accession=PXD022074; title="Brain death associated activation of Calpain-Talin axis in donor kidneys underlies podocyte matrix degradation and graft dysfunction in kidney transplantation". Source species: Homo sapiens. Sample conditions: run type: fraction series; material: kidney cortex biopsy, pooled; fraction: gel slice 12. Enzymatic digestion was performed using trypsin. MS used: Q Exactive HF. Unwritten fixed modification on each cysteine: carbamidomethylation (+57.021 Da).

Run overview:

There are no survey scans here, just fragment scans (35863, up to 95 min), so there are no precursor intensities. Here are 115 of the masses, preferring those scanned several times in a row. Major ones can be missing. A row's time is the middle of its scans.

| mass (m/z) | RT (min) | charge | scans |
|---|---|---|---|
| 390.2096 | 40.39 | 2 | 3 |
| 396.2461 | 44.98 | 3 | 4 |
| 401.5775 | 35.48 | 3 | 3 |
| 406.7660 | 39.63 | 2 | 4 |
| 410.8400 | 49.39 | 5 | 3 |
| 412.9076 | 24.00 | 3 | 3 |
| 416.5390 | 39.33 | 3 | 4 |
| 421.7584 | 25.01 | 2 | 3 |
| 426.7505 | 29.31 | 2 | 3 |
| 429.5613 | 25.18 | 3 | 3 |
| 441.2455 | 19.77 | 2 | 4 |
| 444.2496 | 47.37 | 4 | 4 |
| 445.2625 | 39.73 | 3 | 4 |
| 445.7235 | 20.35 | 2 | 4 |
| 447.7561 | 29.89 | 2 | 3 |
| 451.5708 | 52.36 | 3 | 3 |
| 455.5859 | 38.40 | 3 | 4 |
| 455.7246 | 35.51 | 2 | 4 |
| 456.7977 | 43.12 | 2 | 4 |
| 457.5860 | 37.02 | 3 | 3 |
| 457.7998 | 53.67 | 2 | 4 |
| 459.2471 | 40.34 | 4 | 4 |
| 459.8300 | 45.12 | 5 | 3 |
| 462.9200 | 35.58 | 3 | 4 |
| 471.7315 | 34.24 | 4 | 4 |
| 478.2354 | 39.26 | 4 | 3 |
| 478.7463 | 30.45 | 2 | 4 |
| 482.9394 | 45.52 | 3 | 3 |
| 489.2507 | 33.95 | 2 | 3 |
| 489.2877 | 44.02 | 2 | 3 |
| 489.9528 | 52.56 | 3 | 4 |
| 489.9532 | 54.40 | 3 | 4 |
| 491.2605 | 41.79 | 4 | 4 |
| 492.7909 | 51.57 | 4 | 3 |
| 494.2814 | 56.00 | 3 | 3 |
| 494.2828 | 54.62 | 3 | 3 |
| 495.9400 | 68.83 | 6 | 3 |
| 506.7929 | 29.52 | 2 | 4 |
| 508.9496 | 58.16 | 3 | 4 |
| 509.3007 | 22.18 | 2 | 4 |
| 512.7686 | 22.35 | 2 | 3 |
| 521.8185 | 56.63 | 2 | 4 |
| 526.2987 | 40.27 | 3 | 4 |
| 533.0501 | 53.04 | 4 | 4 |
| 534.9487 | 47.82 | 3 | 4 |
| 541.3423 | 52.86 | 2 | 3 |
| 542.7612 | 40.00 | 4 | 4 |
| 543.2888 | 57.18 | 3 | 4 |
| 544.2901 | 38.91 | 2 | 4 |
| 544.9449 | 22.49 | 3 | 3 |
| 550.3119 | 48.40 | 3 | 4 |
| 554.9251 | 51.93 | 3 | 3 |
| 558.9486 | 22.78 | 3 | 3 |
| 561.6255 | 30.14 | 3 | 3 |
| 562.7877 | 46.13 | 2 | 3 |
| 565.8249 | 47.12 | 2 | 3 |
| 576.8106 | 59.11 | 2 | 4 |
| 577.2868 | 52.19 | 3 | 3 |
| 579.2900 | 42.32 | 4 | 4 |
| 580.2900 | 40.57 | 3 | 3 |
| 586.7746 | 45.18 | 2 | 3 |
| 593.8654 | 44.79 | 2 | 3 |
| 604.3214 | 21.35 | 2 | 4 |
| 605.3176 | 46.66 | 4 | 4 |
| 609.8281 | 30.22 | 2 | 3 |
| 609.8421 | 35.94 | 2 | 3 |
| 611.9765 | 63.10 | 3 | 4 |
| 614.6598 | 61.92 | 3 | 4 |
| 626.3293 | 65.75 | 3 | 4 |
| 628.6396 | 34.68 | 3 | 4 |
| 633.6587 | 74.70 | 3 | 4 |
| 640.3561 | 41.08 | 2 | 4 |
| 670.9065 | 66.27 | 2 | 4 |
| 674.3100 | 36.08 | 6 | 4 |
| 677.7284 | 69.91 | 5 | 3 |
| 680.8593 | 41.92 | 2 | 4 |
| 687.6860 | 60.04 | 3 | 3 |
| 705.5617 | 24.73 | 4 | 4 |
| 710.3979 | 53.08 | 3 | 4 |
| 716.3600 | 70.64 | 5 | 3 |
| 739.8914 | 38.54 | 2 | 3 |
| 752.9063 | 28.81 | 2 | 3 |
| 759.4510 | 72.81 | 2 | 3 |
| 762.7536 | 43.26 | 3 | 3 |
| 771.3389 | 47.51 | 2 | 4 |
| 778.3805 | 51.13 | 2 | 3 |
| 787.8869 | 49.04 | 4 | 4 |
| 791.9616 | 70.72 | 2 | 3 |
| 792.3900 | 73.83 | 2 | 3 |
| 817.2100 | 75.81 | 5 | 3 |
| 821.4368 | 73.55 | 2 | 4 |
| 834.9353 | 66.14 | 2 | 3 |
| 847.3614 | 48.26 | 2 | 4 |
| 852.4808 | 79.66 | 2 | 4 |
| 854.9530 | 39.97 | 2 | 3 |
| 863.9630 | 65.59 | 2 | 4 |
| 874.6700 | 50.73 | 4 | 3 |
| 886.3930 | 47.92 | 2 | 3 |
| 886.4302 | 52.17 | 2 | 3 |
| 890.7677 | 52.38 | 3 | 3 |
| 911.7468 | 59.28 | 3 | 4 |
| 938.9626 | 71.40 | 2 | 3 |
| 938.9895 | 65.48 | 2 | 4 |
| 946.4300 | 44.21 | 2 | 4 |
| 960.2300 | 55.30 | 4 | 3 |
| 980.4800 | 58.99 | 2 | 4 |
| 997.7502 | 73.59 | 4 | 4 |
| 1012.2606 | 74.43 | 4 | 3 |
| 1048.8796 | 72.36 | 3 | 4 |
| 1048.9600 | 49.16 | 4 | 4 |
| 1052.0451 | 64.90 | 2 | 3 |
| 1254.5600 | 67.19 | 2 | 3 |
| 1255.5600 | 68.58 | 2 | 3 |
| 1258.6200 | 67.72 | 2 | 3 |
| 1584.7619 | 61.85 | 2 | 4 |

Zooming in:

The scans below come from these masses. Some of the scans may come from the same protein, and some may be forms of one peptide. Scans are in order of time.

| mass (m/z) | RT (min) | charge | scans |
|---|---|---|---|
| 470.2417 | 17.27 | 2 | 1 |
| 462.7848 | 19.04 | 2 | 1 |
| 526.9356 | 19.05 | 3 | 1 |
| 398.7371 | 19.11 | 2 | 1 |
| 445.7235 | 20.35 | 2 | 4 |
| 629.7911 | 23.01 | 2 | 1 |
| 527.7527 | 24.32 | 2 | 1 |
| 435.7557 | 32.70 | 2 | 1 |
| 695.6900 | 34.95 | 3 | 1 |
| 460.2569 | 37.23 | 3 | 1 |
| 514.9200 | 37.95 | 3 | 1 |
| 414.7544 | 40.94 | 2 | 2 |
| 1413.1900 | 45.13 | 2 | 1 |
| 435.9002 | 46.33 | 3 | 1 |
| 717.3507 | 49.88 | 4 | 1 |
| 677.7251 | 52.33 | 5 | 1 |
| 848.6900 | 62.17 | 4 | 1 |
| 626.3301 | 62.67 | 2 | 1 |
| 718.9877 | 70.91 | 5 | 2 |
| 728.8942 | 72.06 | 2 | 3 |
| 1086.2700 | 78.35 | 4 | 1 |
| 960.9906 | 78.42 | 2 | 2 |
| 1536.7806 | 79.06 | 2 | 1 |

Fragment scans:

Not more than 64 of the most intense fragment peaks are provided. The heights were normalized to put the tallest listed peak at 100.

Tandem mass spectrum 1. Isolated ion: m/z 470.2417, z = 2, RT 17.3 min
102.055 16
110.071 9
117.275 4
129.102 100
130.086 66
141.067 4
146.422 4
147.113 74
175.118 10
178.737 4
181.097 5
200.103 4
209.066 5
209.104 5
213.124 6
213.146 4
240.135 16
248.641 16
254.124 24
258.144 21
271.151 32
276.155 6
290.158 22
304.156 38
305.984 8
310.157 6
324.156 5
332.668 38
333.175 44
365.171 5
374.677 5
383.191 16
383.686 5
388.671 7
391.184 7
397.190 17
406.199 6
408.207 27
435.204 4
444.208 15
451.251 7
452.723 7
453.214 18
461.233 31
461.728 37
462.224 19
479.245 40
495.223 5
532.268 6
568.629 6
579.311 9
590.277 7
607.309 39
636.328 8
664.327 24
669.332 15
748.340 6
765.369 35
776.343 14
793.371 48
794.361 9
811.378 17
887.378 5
Shortlist: {"NRHAQGEK": "near certain"}
Protein: T-complex protein 1 subunit delta (CCT4, P50991)
Marked peaks: 102.055 imm E | 110.071 imm H | 129.102 y1-H2O | 130.086 y1-NH3 | 147.113 y1 | 200.103 internal AQ | 209.104 internal HA | 254.124 b2-NH3 | 258.144 y2-H2O | 271.151 b2 | 276.155 y2 | 304.156 b5++ | 324.156 b6-NH3++ | 332.668 b6++ | 333.175 y3 | 388.671 b7-NH3++ | 391.184 b3-NH3 | 397.190 b7++ | 408.207 b3 | 444.208 y4-NH3 | 451.251 a4 | 461.233 y4 | 461.728 p-NH3++ | 462.224 b4-NH3 | 479.245 b4 | 532.268 y5 | 579.311 a5 | 590.277 b5-NH3 | 607.309 b5 | 636.328 a6 | 664.327 b6 | 669.332 y6 | 765.369 a7 | 776.343 b7-NH3 | 793.371 b7

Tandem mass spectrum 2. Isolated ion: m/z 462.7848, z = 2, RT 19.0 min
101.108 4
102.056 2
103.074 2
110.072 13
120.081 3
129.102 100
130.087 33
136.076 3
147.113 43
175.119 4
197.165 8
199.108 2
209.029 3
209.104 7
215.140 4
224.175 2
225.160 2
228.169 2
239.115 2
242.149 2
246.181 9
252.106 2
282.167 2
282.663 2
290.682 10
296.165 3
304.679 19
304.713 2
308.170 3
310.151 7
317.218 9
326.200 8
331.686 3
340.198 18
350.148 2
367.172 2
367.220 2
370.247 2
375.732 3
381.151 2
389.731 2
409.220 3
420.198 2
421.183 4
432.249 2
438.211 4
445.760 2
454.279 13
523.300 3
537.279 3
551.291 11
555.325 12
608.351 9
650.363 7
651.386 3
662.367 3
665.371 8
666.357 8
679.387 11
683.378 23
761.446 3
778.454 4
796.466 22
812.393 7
Shortlist: {"KLQTHAVK": "near certain"}
Protein: Tubulointerstitial nephritis antigen (TINAG, Q9UJW2)
Marked peaks: 101.108 a1 | 110.072 imm H | 129.102 y1-H2O | 130.087 y1-NH3 | 147.113 y1 | 209.104 internal HA | 224.175 b2-H2O | 225.160 b2-NH3 | 228.169 y2-H2O | 239.115 internal TH | 242.149 internal LQ | 246.181 y2 | 296.165 b5-NH3++ | 304.679 b5++ | 308.170 internal HAV | 310.151 internal THA | 317.218 y3 | 331.686 b6-NH3++ | 340.198 b6++ | 367.172 internal QTH | 370.247 b3 | 389.731 b7++ | 409.220 internal THAV | 438.211 internal QTHA | 454.279 y4 | 555.325 y5 | 608.351 b5 | 662.367 b6-NH3 | 665.371 y6-H2O | 666.357 y6-NH3 | 679.387 b6 | 683.378 y6 | 778.454 b7 | 796.466 y7

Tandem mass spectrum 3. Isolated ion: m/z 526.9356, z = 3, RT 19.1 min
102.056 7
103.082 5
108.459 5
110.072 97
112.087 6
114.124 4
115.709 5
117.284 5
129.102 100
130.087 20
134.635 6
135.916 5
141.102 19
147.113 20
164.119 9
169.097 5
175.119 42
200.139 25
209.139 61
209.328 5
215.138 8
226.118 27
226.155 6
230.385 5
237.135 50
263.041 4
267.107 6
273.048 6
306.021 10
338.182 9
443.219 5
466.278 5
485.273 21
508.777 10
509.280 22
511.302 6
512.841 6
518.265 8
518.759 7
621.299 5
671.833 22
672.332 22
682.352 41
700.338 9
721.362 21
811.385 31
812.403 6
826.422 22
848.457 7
Shortlist: {"HVTSTNKESEKYR": "near certain"}
Protein: Tubulointerstitial nephritis antigen (TINAG, Q9UJW2)
Marked peaks: 102.056 imm E | 110.072 imm H | 112.087 imm R-NH3 | 175.119 y1 | 209.139 a2 | 237.135 b2 | 338.182 b3 | 466.278 y3 | 518.265 y8-H2O++ | 518.759 y8-NH3++ | 621.299 b11++ | 671.833 y11++ | 672.332 y11++ M+1 | 682.352 y5 | 721.362 y12++ | 811.385 y6

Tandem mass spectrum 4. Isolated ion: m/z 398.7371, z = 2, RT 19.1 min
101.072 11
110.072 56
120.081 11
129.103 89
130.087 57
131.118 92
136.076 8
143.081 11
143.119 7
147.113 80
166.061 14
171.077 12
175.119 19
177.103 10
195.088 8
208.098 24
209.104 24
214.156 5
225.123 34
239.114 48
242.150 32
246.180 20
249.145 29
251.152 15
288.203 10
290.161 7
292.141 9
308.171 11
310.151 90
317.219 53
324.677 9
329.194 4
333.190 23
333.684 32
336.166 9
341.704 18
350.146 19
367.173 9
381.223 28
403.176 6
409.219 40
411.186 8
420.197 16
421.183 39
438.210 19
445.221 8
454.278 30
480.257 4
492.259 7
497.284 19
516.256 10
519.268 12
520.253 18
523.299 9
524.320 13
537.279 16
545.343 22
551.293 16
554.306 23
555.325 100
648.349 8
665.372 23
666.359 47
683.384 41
Against scan 2, the neutral mass is about 128.10 Da lighter. Recurring here: scan 2's y1, y2, y3, y4, y5 and y6. Shifted by that mass: that scan's b3 to 242.150 (b2 here), b5 to 480.257 (b4 here), b6 to 551.293 (b5 here).
Shortlist: {"LQTHAVK": "near certain"}
Protein: Tubulointerstitial nephritis antigen (TINAG, Q9UJW2)
Marked peaks: 101.072 imm Q | 110.072 imm H | 129.103 y1-H2O | 130.087 y1-NH3 | 147.113 y1 | 209.104 internal HA | 214.156 a2 | 225.123 b2-NH3 | 239.114 internal TH | 242.150 b2 | 246.180 y2 | 292.141 internal THA-H2O | 308.171 internal HAV | 310.151 internal THA | 317.219 y3 | 333.190 y6-H2O++ | 333.684 y6-NH3++ | 367.173 internal QTH | 409.219 internal THAV | 438.210 internal QTHA | 454.278 y4 | 480.257 b4 | 523.299 a5 | 551.293 b5 | 555.325 y5 | 665.372 y6-H2O | 666.359 y6-NH3 | 683.384 y6

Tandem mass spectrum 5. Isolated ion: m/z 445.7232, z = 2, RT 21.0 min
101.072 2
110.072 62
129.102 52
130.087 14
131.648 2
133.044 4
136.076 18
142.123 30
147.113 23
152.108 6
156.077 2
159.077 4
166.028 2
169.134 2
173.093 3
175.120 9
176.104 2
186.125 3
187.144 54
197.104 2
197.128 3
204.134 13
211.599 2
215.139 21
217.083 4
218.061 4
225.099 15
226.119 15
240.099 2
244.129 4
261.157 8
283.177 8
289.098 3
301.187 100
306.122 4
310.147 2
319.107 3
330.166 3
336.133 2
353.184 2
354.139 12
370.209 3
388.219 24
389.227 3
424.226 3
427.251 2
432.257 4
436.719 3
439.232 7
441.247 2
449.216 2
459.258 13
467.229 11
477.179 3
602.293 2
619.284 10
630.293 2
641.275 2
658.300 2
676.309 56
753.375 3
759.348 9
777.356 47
Shortlist: {"ITGCASPGK": "near certain"}
Protein: T-complex protein 1 subunit delta (CCT4, P50991)
Marked peaks: 129.102 y1-H2O | 130.087 y1-NH3 | 133.044 imm C(cam) | 147.113 y1 | 159.077 internal TG | 186.125 y2-H2O | 187.144 a2 | 197.128 b2-H2O | 204.134 y2 | 215.139 b2 | 218.061 internal GC | 283.177 y3-H2O | 289.098 internal GCA | 301.187 y3 | 310.147 y6++ | 319.107 internal TGC | 370.209 y4-H2O | 388.219 y4 | 436.719 p-H2O++ | 441.247 y5-H2O | 459.258 y5 | 619.284 y6 | 658.300 y7-H2O | 676.309 y7 | 759.348 y8-H2O | 777.356 y8

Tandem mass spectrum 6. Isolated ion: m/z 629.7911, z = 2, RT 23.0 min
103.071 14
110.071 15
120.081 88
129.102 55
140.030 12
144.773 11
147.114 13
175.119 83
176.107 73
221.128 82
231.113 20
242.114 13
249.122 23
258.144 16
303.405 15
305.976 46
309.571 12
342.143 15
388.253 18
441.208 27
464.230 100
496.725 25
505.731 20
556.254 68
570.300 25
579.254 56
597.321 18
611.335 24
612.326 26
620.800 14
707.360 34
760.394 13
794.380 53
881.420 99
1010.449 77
Shortlist: {"FTESSKDGMTR": "near certain"}
Protein: Dimethylaniline monooxygenase [N-oxide-forming] 4 (FMO4, P31512)
Marked peaks: 120.081 imm F | 175.119 y1 | 221.128 a2 | 231.113 b2-H2O | 249.122 b2 | 441.208 y8++ | 464.230 y4 | 496.725 y9-H2O++ | 505.731 y9++ | 556.254 y10++ | 579.254 y5 | 794.380 y7 | 881.420 y8 | 1010.449 y9

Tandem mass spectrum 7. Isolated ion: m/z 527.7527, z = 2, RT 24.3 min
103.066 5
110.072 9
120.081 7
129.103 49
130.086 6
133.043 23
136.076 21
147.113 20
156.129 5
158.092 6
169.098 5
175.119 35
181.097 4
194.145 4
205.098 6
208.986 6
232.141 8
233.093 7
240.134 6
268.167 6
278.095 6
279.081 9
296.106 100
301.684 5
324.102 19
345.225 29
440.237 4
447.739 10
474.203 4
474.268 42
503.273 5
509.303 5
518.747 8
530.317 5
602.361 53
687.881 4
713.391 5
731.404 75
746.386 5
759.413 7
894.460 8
Shortlist: {"CYEKELGR": "near certain"}
Protein: Interferon-induced protein with tetratricopeptide repeats 3 (IFIT3, O14879)
Marked peaks: 133.043 a1 | 136.076 imm Y | 158.092 y1-NH3 | 175.119 y1 | 232.141 y2 | 296.106 a2 | 301.684 y5++ | 324.102 b2 | 345.225 y3 | 447.739 y7++ | 474.268 y4 | 518.747 p-H2O++ | 602.361 y5 | 713.391 y6-H2O | 731.404 y6

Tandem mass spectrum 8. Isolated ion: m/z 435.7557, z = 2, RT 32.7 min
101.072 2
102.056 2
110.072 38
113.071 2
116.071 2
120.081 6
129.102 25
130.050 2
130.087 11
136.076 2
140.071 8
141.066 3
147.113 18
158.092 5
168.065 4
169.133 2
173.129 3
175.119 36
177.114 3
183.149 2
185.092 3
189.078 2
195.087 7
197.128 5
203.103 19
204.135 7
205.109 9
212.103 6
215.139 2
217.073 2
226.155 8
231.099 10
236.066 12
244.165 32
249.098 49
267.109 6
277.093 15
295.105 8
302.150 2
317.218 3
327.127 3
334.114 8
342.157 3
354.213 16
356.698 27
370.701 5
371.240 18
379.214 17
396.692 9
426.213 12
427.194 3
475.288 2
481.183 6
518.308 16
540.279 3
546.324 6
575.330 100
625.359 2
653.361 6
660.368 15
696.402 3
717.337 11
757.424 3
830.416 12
Shortlist: {"LPNASALGK": "very likely"}
Protein: Fucose-1-phosphate guanylyltransferase (FPGT, O14772)
Marked peaks: 129.102 y1-H2O | 130.087 y1-NH3 | 147.113 y1 | 183.149 a2 | 204.135 y2 | 317.218 y3 | 370.701 y8-NH3++ | 379.214 y8++ | 475.288 y5 | 546.324 y6 | 660.368 y7 | 757.424 y8

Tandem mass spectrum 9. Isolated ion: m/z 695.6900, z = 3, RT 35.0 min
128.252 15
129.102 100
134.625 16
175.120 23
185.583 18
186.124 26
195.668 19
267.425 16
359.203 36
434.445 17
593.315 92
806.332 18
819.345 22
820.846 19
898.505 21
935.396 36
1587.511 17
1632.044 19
Shortlist: {"KAFTEVTQTELQDPHPSR picked at isotope +1": "toss-up"}
Protein: Voltage-gated chloride channel TMC4 (TMC4, Q7Z404), if the peptide is right
Marked peaks: 175.120 y1 | 359.203 y3 | 593.315 y5

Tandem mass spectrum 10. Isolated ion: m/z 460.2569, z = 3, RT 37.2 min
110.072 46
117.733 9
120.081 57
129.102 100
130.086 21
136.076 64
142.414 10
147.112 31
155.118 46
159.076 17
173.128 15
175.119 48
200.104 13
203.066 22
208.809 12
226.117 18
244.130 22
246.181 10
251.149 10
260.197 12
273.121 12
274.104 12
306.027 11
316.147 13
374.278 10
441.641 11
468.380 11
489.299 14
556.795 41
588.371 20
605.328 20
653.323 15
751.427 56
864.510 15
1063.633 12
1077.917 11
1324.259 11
Shortlist: {"LSDAQIYVDKVK": "near certain"}
Protein: Interferon-induced protein with tetratricopeptide repeats 3 (IFIT3, O14879)
Marked peaks: 129.102 y1-H2O | 130.086 y1-NH3 | 136.076 imm Y | 147.112 y1 | 173.128 a2 | 246.181 y2 | 274.104 internal SDA | 316.147 b3 | 374.278 y3 | 489.299 y4 | 588.371 y5 | 751.427 y6 | 864.510 y7 | 1063.633 y9

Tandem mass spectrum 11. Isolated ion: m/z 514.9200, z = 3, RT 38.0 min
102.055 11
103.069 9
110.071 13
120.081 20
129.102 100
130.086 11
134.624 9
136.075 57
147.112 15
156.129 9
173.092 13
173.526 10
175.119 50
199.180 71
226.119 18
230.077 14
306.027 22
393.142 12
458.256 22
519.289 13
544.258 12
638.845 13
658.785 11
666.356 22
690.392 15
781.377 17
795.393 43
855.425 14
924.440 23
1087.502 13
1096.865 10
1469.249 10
Shortlist: {"IINDYEEFSKER": "near certain"}
Protein: Caspase-8 (CASP8, Q14790)
Marked peaks: 102.055 imm E | 120.081 imm F | 136.075 imm Y | 175.119 y1 | 199.180 a2 | 230.077 internal ND | 393.142 internal NDY | 519.289 y4 | 544.258 y8++ | 658.785 y10++ | 666.356 y5 | 795.393 y6 | 924.440 y7 | 1087.502 y8

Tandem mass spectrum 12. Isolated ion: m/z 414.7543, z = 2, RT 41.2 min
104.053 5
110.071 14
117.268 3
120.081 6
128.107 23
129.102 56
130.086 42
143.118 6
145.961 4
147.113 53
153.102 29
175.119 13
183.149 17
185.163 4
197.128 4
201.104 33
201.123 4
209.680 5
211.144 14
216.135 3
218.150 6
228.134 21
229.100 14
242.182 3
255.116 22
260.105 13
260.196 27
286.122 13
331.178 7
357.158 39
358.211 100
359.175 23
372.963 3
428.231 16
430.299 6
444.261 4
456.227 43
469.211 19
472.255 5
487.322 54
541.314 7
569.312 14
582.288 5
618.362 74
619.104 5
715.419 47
Shortlist: {"LPMGAVIK": "near certain"}
Protein: Amine oxidase [flavin-containing] A (MAOA, P21397)
Marked peaks: 104.053 imm M | 129.102 y1-H2O | 130.086 y1-NH3 | 147.113 y1 | 183.149 a2 | 201.104 internal PM-CO | 211.144 b2 | 228.134 internal GAV | 229.100 internal PM | 260.105 internal MGA | 260.196 y2 | 286.122 internal PMG | 357.158 internal PMGA | 358.211 y7++ | 359.175 internal MGAV | 430.299 y4 | 456.227 internal PMGAV | 487.322 y5 | 541.314 a6 | 569.312 b6 | 618.362 y6 | 715.419 y7

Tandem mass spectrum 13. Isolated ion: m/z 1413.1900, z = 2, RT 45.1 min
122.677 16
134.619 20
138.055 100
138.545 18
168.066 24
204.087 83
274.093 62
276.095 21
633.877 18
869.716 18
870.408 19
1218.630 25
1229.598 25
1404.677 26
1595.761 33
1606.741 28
Shortlist: {"TYTIRNEHVDYVDVGGAYVGPTQNR picked at isotope +1": "toss-up"}
Protein: Amine oxidase [flavin-containing] A (MAOA, P21397), if the peptide is right
Marked peaks: 1218.630 y12 | 1229.598 b10 | 1595.761 y15 | 1606.741 b13

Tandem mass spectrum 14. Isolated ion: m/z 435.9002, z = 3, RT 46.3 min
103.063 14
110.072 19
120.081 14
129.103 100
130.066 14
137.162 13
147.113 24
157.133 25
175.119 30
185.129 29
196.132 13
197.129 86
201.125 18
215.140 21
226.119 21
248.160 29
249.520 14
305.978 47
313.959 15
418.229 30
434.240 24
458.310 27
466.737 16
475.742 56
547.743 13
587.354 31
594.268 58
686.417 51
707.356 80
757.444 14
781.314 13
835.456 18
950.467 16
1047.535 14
Shortlist: {"ELIDKICWTK": "near certain"}
Protein: Amine oxidase [flavin-containing] A (MAOA, P21397)
Marked peaks: 129.103 y1-H2O | 147.113 y1 | 215.140 a2 | 248.160 y2 | 418.229 y6++ | 434.240 y3 | 466.737 y7-H2O++ | 475.742 y7++ | 594.268 y4 | 707.356 y5 | 835.456 y6 | 950.467 y7

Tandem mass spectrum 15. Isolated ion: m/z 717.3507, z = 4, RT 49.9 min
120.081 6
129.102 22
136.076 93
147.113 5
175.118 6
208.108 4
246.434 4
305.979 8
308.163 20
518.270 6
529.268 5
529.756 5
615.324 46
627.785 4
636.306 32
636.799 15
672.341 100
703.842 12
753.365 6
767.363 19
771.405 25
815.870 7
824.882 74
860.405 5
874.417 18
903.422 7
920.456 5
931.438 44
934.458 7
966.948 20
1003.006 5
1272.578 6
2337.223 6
Shortlist: {"(+42.01)-TYTIRNEHVDYVDVGGAYVGPTQNR": "likely"}
Protein: Amine oxidase [flavin-containing] A (MAOA, P21397), if the peptide is right
Marked peaks: 136.076 imm Y | 175.118 y1 | 308.163 y5++ | 518.270 y4 | 615.324 y5 | 627.785 b10-NH3++ | 636.306 b10++ | 672.341 y6 | 767.363 b12++ | 771.405 y7 | 815.870 b13-H2O++ | 824.882 b13++ | 874.417 b14++ | 903.422 b7-NH3 | 920.456 b7 | 931.438 b16++ | 934.458 y8 | 966.948 b17++

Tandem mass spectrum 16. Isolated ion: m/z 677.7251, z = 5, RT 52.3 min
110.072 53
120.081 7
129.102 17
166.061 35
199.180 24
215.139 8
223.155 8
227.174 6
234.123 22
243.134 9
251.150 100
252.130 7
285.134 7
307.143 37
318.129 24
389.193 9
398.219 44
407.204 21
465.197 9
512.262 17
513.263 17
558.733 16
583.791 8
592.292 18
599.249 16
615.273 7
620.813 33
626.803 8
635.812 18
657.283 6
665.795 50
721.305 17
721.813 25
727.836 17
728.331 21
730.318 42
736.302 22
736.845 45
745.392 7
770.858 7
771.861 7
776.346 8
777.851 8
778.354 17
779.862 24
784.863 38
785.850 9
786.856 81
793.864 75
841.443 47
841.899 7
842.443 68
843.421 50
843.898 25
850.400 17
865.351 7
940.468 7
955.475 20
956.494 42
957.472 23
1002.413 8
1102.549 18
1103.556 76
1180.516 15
Shortlist: {"(+42.01)-LNHPVTHVDQSSDNIIIETLNHEHYECK": "very likely"}
Protein: Amine oxidase [flavin-containing] A (MAOA, P21397)
Marked peaks: 110.072 imm H | 129.102 y1-H2O | 199.180 internal II-CO | 215.139 internal TL | 227.174 internal II | 243.134 internal IE | 252.130 b2-H2O | 307.143 y2 | 389.193 b3-H2O | 407.204 b3 | 558.733 y8++ | 583.791 b10-NH3++ | 592.292 b10++ | 599.249 y4 | 615.273 y9++ | 626.803 b11-H2O++ | 635.812 b11++ | 657.283 y10-NH3++ | 665.795 y10++ | 721.305 y11-H2O++ | 721.813 y11-NH3++ | 727.836 b13-H2O++ | 728.331 b13-NH3++ | 730.318 y11++ | 736.302 y5 | 736.845 b13++ | 777.851 y12-H2O++ | 778.354 y12-NH3++ | 784.863 b14-H2O++ | 786.856 y12++ | 793.864 b14++ | 841.443 b7 | 841.899 b15-NH3++ | 850.400 b15++ | 865.351 y6 | 1002.413 y7

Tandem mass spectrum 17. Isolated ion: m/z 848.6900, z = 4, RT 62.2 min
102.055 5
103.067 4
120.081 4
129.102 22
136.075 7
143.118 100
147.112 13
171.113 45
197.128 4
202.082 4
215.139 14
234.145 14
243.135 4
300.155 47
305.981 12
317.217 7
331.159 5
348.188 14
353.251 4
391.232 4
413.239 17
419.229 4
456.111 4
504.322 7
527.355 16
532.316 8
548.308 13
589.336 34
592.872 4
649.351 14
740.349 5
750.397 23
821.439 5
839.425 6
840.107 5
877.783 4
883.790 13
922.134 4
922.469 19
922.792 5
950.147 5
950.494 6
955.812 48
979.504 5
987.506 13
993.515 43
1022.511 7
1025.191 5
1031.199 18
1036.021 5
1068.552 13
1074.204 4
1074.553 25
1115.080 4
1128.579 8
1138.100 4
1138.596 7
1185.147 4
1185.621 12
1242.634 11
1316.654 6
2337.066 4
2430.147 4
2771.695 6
Shortlist: {"GIEILTDMSRPVELSDRETLLNSATTSLNSK picked at isotope +1": "long shot", "GIEILTDMSRPVELSDRETLLN(+0.98)SATTSLNSK": "long shot"}
Protein: T-complex protein 1 subunit delta (CCT4, P50991), if the peptide is right
Marked peaks under the best match: 102.055 imm E | 129.102 y1-H2O | 143.118 a2 | 147.112 y1 | 171.113 b2 | 197.128 internal PV | 202.082 internal NS | 215.139 internal LT | 234.145 y2 | 243.135 internal IE | 300.155 b3 | 331.159 y3-NH3 | 348.188 y3 | 413.239 b4 | 548.308 y5 | 649.351 y6 | 750.397 y7 | 821.439 y8 | 840.107 y23+++ | 883.790 y24+++ | 922.134 y25+++ | 922.469 y25+++ M+1 | 955.812 y26+++ | 993.515 y27+++ | 1022.511 y10 | 1031.199 y28+++ | 1128.579 b20++ | 1138.100 y21++ | 1138.596 y21++ M+1 | 1316.654 y24-NH3++

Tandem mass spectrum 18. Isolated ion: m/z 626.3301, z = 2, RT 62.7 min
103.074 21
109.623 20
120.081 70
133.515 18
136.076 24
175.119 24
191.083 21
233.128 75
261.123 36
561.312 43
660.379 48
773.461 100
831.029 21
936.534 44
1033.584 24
Shortlist: {"MSPYLVSLWR": "near certain"}
Protein: Dimethylaniline monooxygenase [N-oxide-forming] 4 (FMO4, P31512)
Marked peaks: 136.076 imm Y | 175.119 y1 | 191.083 a2 | 233.128 internal PY-CO | 261.123 internal PY | 561.312 y4 | 660.379 y5 | 773.461 y6 | 936.534 y7 | 1033.584 y8

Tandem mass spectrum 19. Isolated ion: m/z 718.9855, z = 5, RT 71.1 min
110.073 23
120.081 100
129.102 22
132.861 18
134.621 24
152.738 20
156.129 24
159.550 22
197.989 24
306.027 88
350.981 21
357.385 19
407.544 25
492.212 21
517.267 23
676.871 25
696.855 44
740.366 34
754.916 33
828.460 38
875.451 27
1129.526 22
Shortlist: {"SSKDVPLTIKDPAVGFLETISPGYSIHTYLWR": "toss-up"}
Protein: Lysosomal acid glucosylceramidase (GBA1, P04062), if the peptide is right
Marked peaks: 110.073 imm H | 120.081 imm F | 517.267 b5 | 676.871 b13++ | 696.855 y11++ | 740.366 y12++ | 754.916 b15++ | 828.460 b8 | 875.451 y6

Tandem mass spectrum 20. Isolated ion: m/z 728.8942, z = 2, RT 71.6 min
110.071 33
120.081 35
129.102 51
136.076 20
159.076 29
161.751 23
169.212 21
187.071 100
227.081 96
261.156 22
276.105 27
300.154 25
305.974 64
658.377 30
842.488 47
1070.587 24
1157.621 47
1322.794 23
Shortlist: {"DALSDLALHFLNK": "near certain"}
Protein: T-complex protein 1 subunit delta (CCT4, P50991)
Marked peaks: 110.071 imm H | 120.081 imm F | 129.102 y1-H2O | 159.076 a2 | 187.071 b2 | 261.156 y2 | 300.154 b3 | 658.377 y5 | 842.488 y7 | 1070.587 y9 | 1157.621 y10

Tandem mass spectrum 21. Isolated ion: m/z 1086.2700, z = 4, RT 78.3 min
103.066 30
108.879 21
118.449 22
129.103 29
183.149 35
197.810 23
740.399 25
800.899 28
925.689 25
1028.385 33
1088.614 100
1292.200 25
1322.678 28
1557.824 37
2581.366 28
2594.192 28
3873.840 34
Shortlist: {"KDYCGCMIIEDEDAPISITLDDTKPDGSLPAIMGFILAR picked at isotope +1": "toss-up"}
Protein: Amine oxidase [flavin-containing] A (MAOA, P21397), if the peptide is right
Marked peaks: 1028.385 b8 | 1088.614 y10 | 1557.824 y15

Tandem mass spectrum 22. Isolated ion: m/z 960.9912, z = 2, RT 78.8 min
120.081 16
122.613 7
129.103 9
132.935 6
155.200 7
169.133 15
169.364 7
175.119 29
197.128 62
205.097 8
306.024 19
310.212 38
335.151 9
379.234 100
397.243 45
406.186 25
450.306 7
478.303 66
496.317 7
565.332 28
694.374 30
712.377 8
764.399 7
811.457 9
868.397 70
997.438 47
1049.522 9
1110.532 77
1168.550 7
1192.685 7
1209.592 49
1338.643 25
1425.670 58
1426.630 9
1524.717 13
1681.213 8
Shortlist: {"(+26.02)-IGLSVSEVIEGYEIACR": "very likely"}
Protein: T-complex protein 1 subunit theta (CCT8, P50990)
Marked peaks: 169.133 a2 | 175.119 y1 | 197.128 b2 | 310.212 b3 | 335.151 y2 | 379.234 b4-H2O | 397.243 b4 | 406.186 y3 | 478.303 b5-H2O | 496.317 b5 | 565.332 b6-H2O | 694.374 b7-H2O | 712.377 b7 | 811.457 b8 | 868.397 y7 | 997.438 y8 | 1110.532 y9 | 1209.592 y10 | 1338.643 y11 | 1425.670 y12 | 1524.717 y13

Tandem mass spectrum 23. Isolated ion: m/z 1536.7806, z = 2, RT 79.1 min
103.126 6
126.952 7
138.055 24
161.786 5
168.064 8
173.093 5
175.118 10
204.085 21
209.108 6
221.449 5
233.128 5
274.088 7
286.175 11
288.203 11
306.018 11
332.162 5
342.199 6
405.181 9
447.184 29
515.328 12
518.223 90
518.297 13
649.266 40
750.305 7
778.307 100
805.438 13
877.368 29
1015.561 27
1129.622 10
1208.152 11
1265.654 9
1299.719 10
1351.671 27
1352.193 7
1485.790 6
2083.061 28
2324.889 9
Shortlist: {"(+42.01)-AFADAMEVIPSTLAENAGLNPISTVTELR": "toss-up"}
Protein: T-complex protein 1 subunit delta (CCT4, P50991), if the peptide is right
Marked peaks: 175.118 y1 | 233.128 a2 | 286.175 internal TLA | 288.203 y2 | 332.162 b3 | 342.199 internal EVI | 447.184 b4 | 518.223 b5 | 518.297 y4 | 649.266 b6 | 750.305 a7 | 778.307 b7 | 805.438 y7 | 877.368 b8 | 1015.561 y9 | 1129.622 y10 | 1299.719 y12

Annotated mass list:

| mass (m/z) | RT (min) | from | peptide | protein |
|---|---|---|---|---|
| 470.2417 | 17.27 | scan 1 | NRHAQGEK | CCT4 |
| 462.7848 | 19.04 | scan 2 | KLQTHAVK | TINAG |
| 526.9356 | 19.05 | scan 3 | HVTSTNKESEKYR | TINAG |
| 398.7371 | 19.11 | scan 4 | LQTHAVK | TINAG |
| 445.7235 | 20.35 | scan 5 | ITGCASPGK | CCT4 |
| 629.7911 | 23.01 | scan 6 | FTESSKDGMTR | FMO4 |
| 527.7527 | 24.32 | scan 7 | CYEKELGR | IFIT3 |
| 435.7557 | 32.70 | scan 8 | LPNASALGK | FPGT |
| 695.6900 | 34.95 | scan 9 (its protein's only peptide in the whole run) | KAFTEVTQTELQDPHPSR picked at isotope +1 (uncertain) | TMC4, if the peptide is right (rests on one peptide) |
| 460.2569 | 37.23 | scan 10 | LSDAQIYVDKVK | IFIT3 |
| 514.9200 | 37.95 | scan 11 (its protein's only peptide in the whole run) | IINDYEEFSKER | CASP8 (rests on one peptide) |
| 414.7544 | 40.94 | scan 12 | LPMGAVIK | MAOA |
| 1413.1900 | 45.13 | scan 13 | TYTIRNEHVDYVDVGGAYVGPTQNR picked at isotope +1 (uncertain) | MAOA, if the peptide is right |
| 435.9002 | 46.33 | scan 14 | ELIDKICWTK | MAOA |
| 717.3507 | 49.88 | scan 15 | (+42.01)-TYTIRNEHVDYVDVGGAYVGPTQNR (uncertain) | MAOA, if the peptide is right |
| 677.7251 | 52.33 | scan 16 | (+42.01)-LNHPVTHVDQSSDNIIIETLNHEHYECK | MAOA |
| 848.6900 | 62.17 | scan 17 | GIEILTDMSRPVELSDRETLLNSATTSLNSK picked at isotope +1 (only a guess) | CCT4, if the peptide is right |
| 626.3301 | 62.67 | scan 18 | MSPYLVSLWR | FMO4 |
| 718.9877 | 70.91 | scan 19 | SSKDVPLTIKDPAVGFLETISPGYSIHTYLWR (uncertain) | GBA1, if the peptide is right |
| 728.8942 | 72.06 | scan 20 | DALSDLALHFLNK | CCT4 |
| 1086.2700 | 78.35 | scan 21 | KDYCGCMIIEDEDAPISITLDDTKPDGSLPAIMGFILAR picked at isotope +1 (uncertain) | MAOA, if the peptide is right |
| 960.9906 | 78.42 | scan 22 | (+26.02)-IGLSVSEVIEGYEIACR | CCT8 |
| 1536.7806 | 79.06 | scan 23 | (+42.01)-AFADAMEVIPSTLAENAGLNPISTVTELR (only a guess) | CCT4, if the peptide is right |

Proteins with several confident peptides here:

- Scans 1, 5 and 20: 3 peptides of T-complex protein 1 subunit delta (CCT4, P50991). These scans cover residues 307-319, 376-384 and 482-489 of its 539 residues. Scans 17 and 23 may belong here too.
- Scans 2, 3 and 4: 3 peptides of Tubulointerstitial nephritis antigen (TINAG, Q9UJW2). These scans cover residues 394-414 of its 476 residues.
- Scans 6 and 18: 2 peptides of Dimethylaniline monooxygenase [N-oxide-forming] 4 (FMO4, P31512). These scans cover residues 43-53 and 548-557 of its 558 residues.
- Scans 7 and 10: 2 peptides of Interferon-induced protein with tetratricopeptide repeats 3 (IFIT3, O14879). These scans cover residues 110-121 and 437-444 of its 490 residues.
- Scans 12, 14 and 16: 3 peptides of Amine oxidase [flavin-containing] A (MAOA, P21397). These scans cover residues 159-168, 240-267 and 298-305 of its 527 residues. Scans 13, 15 and 21 may belong here too.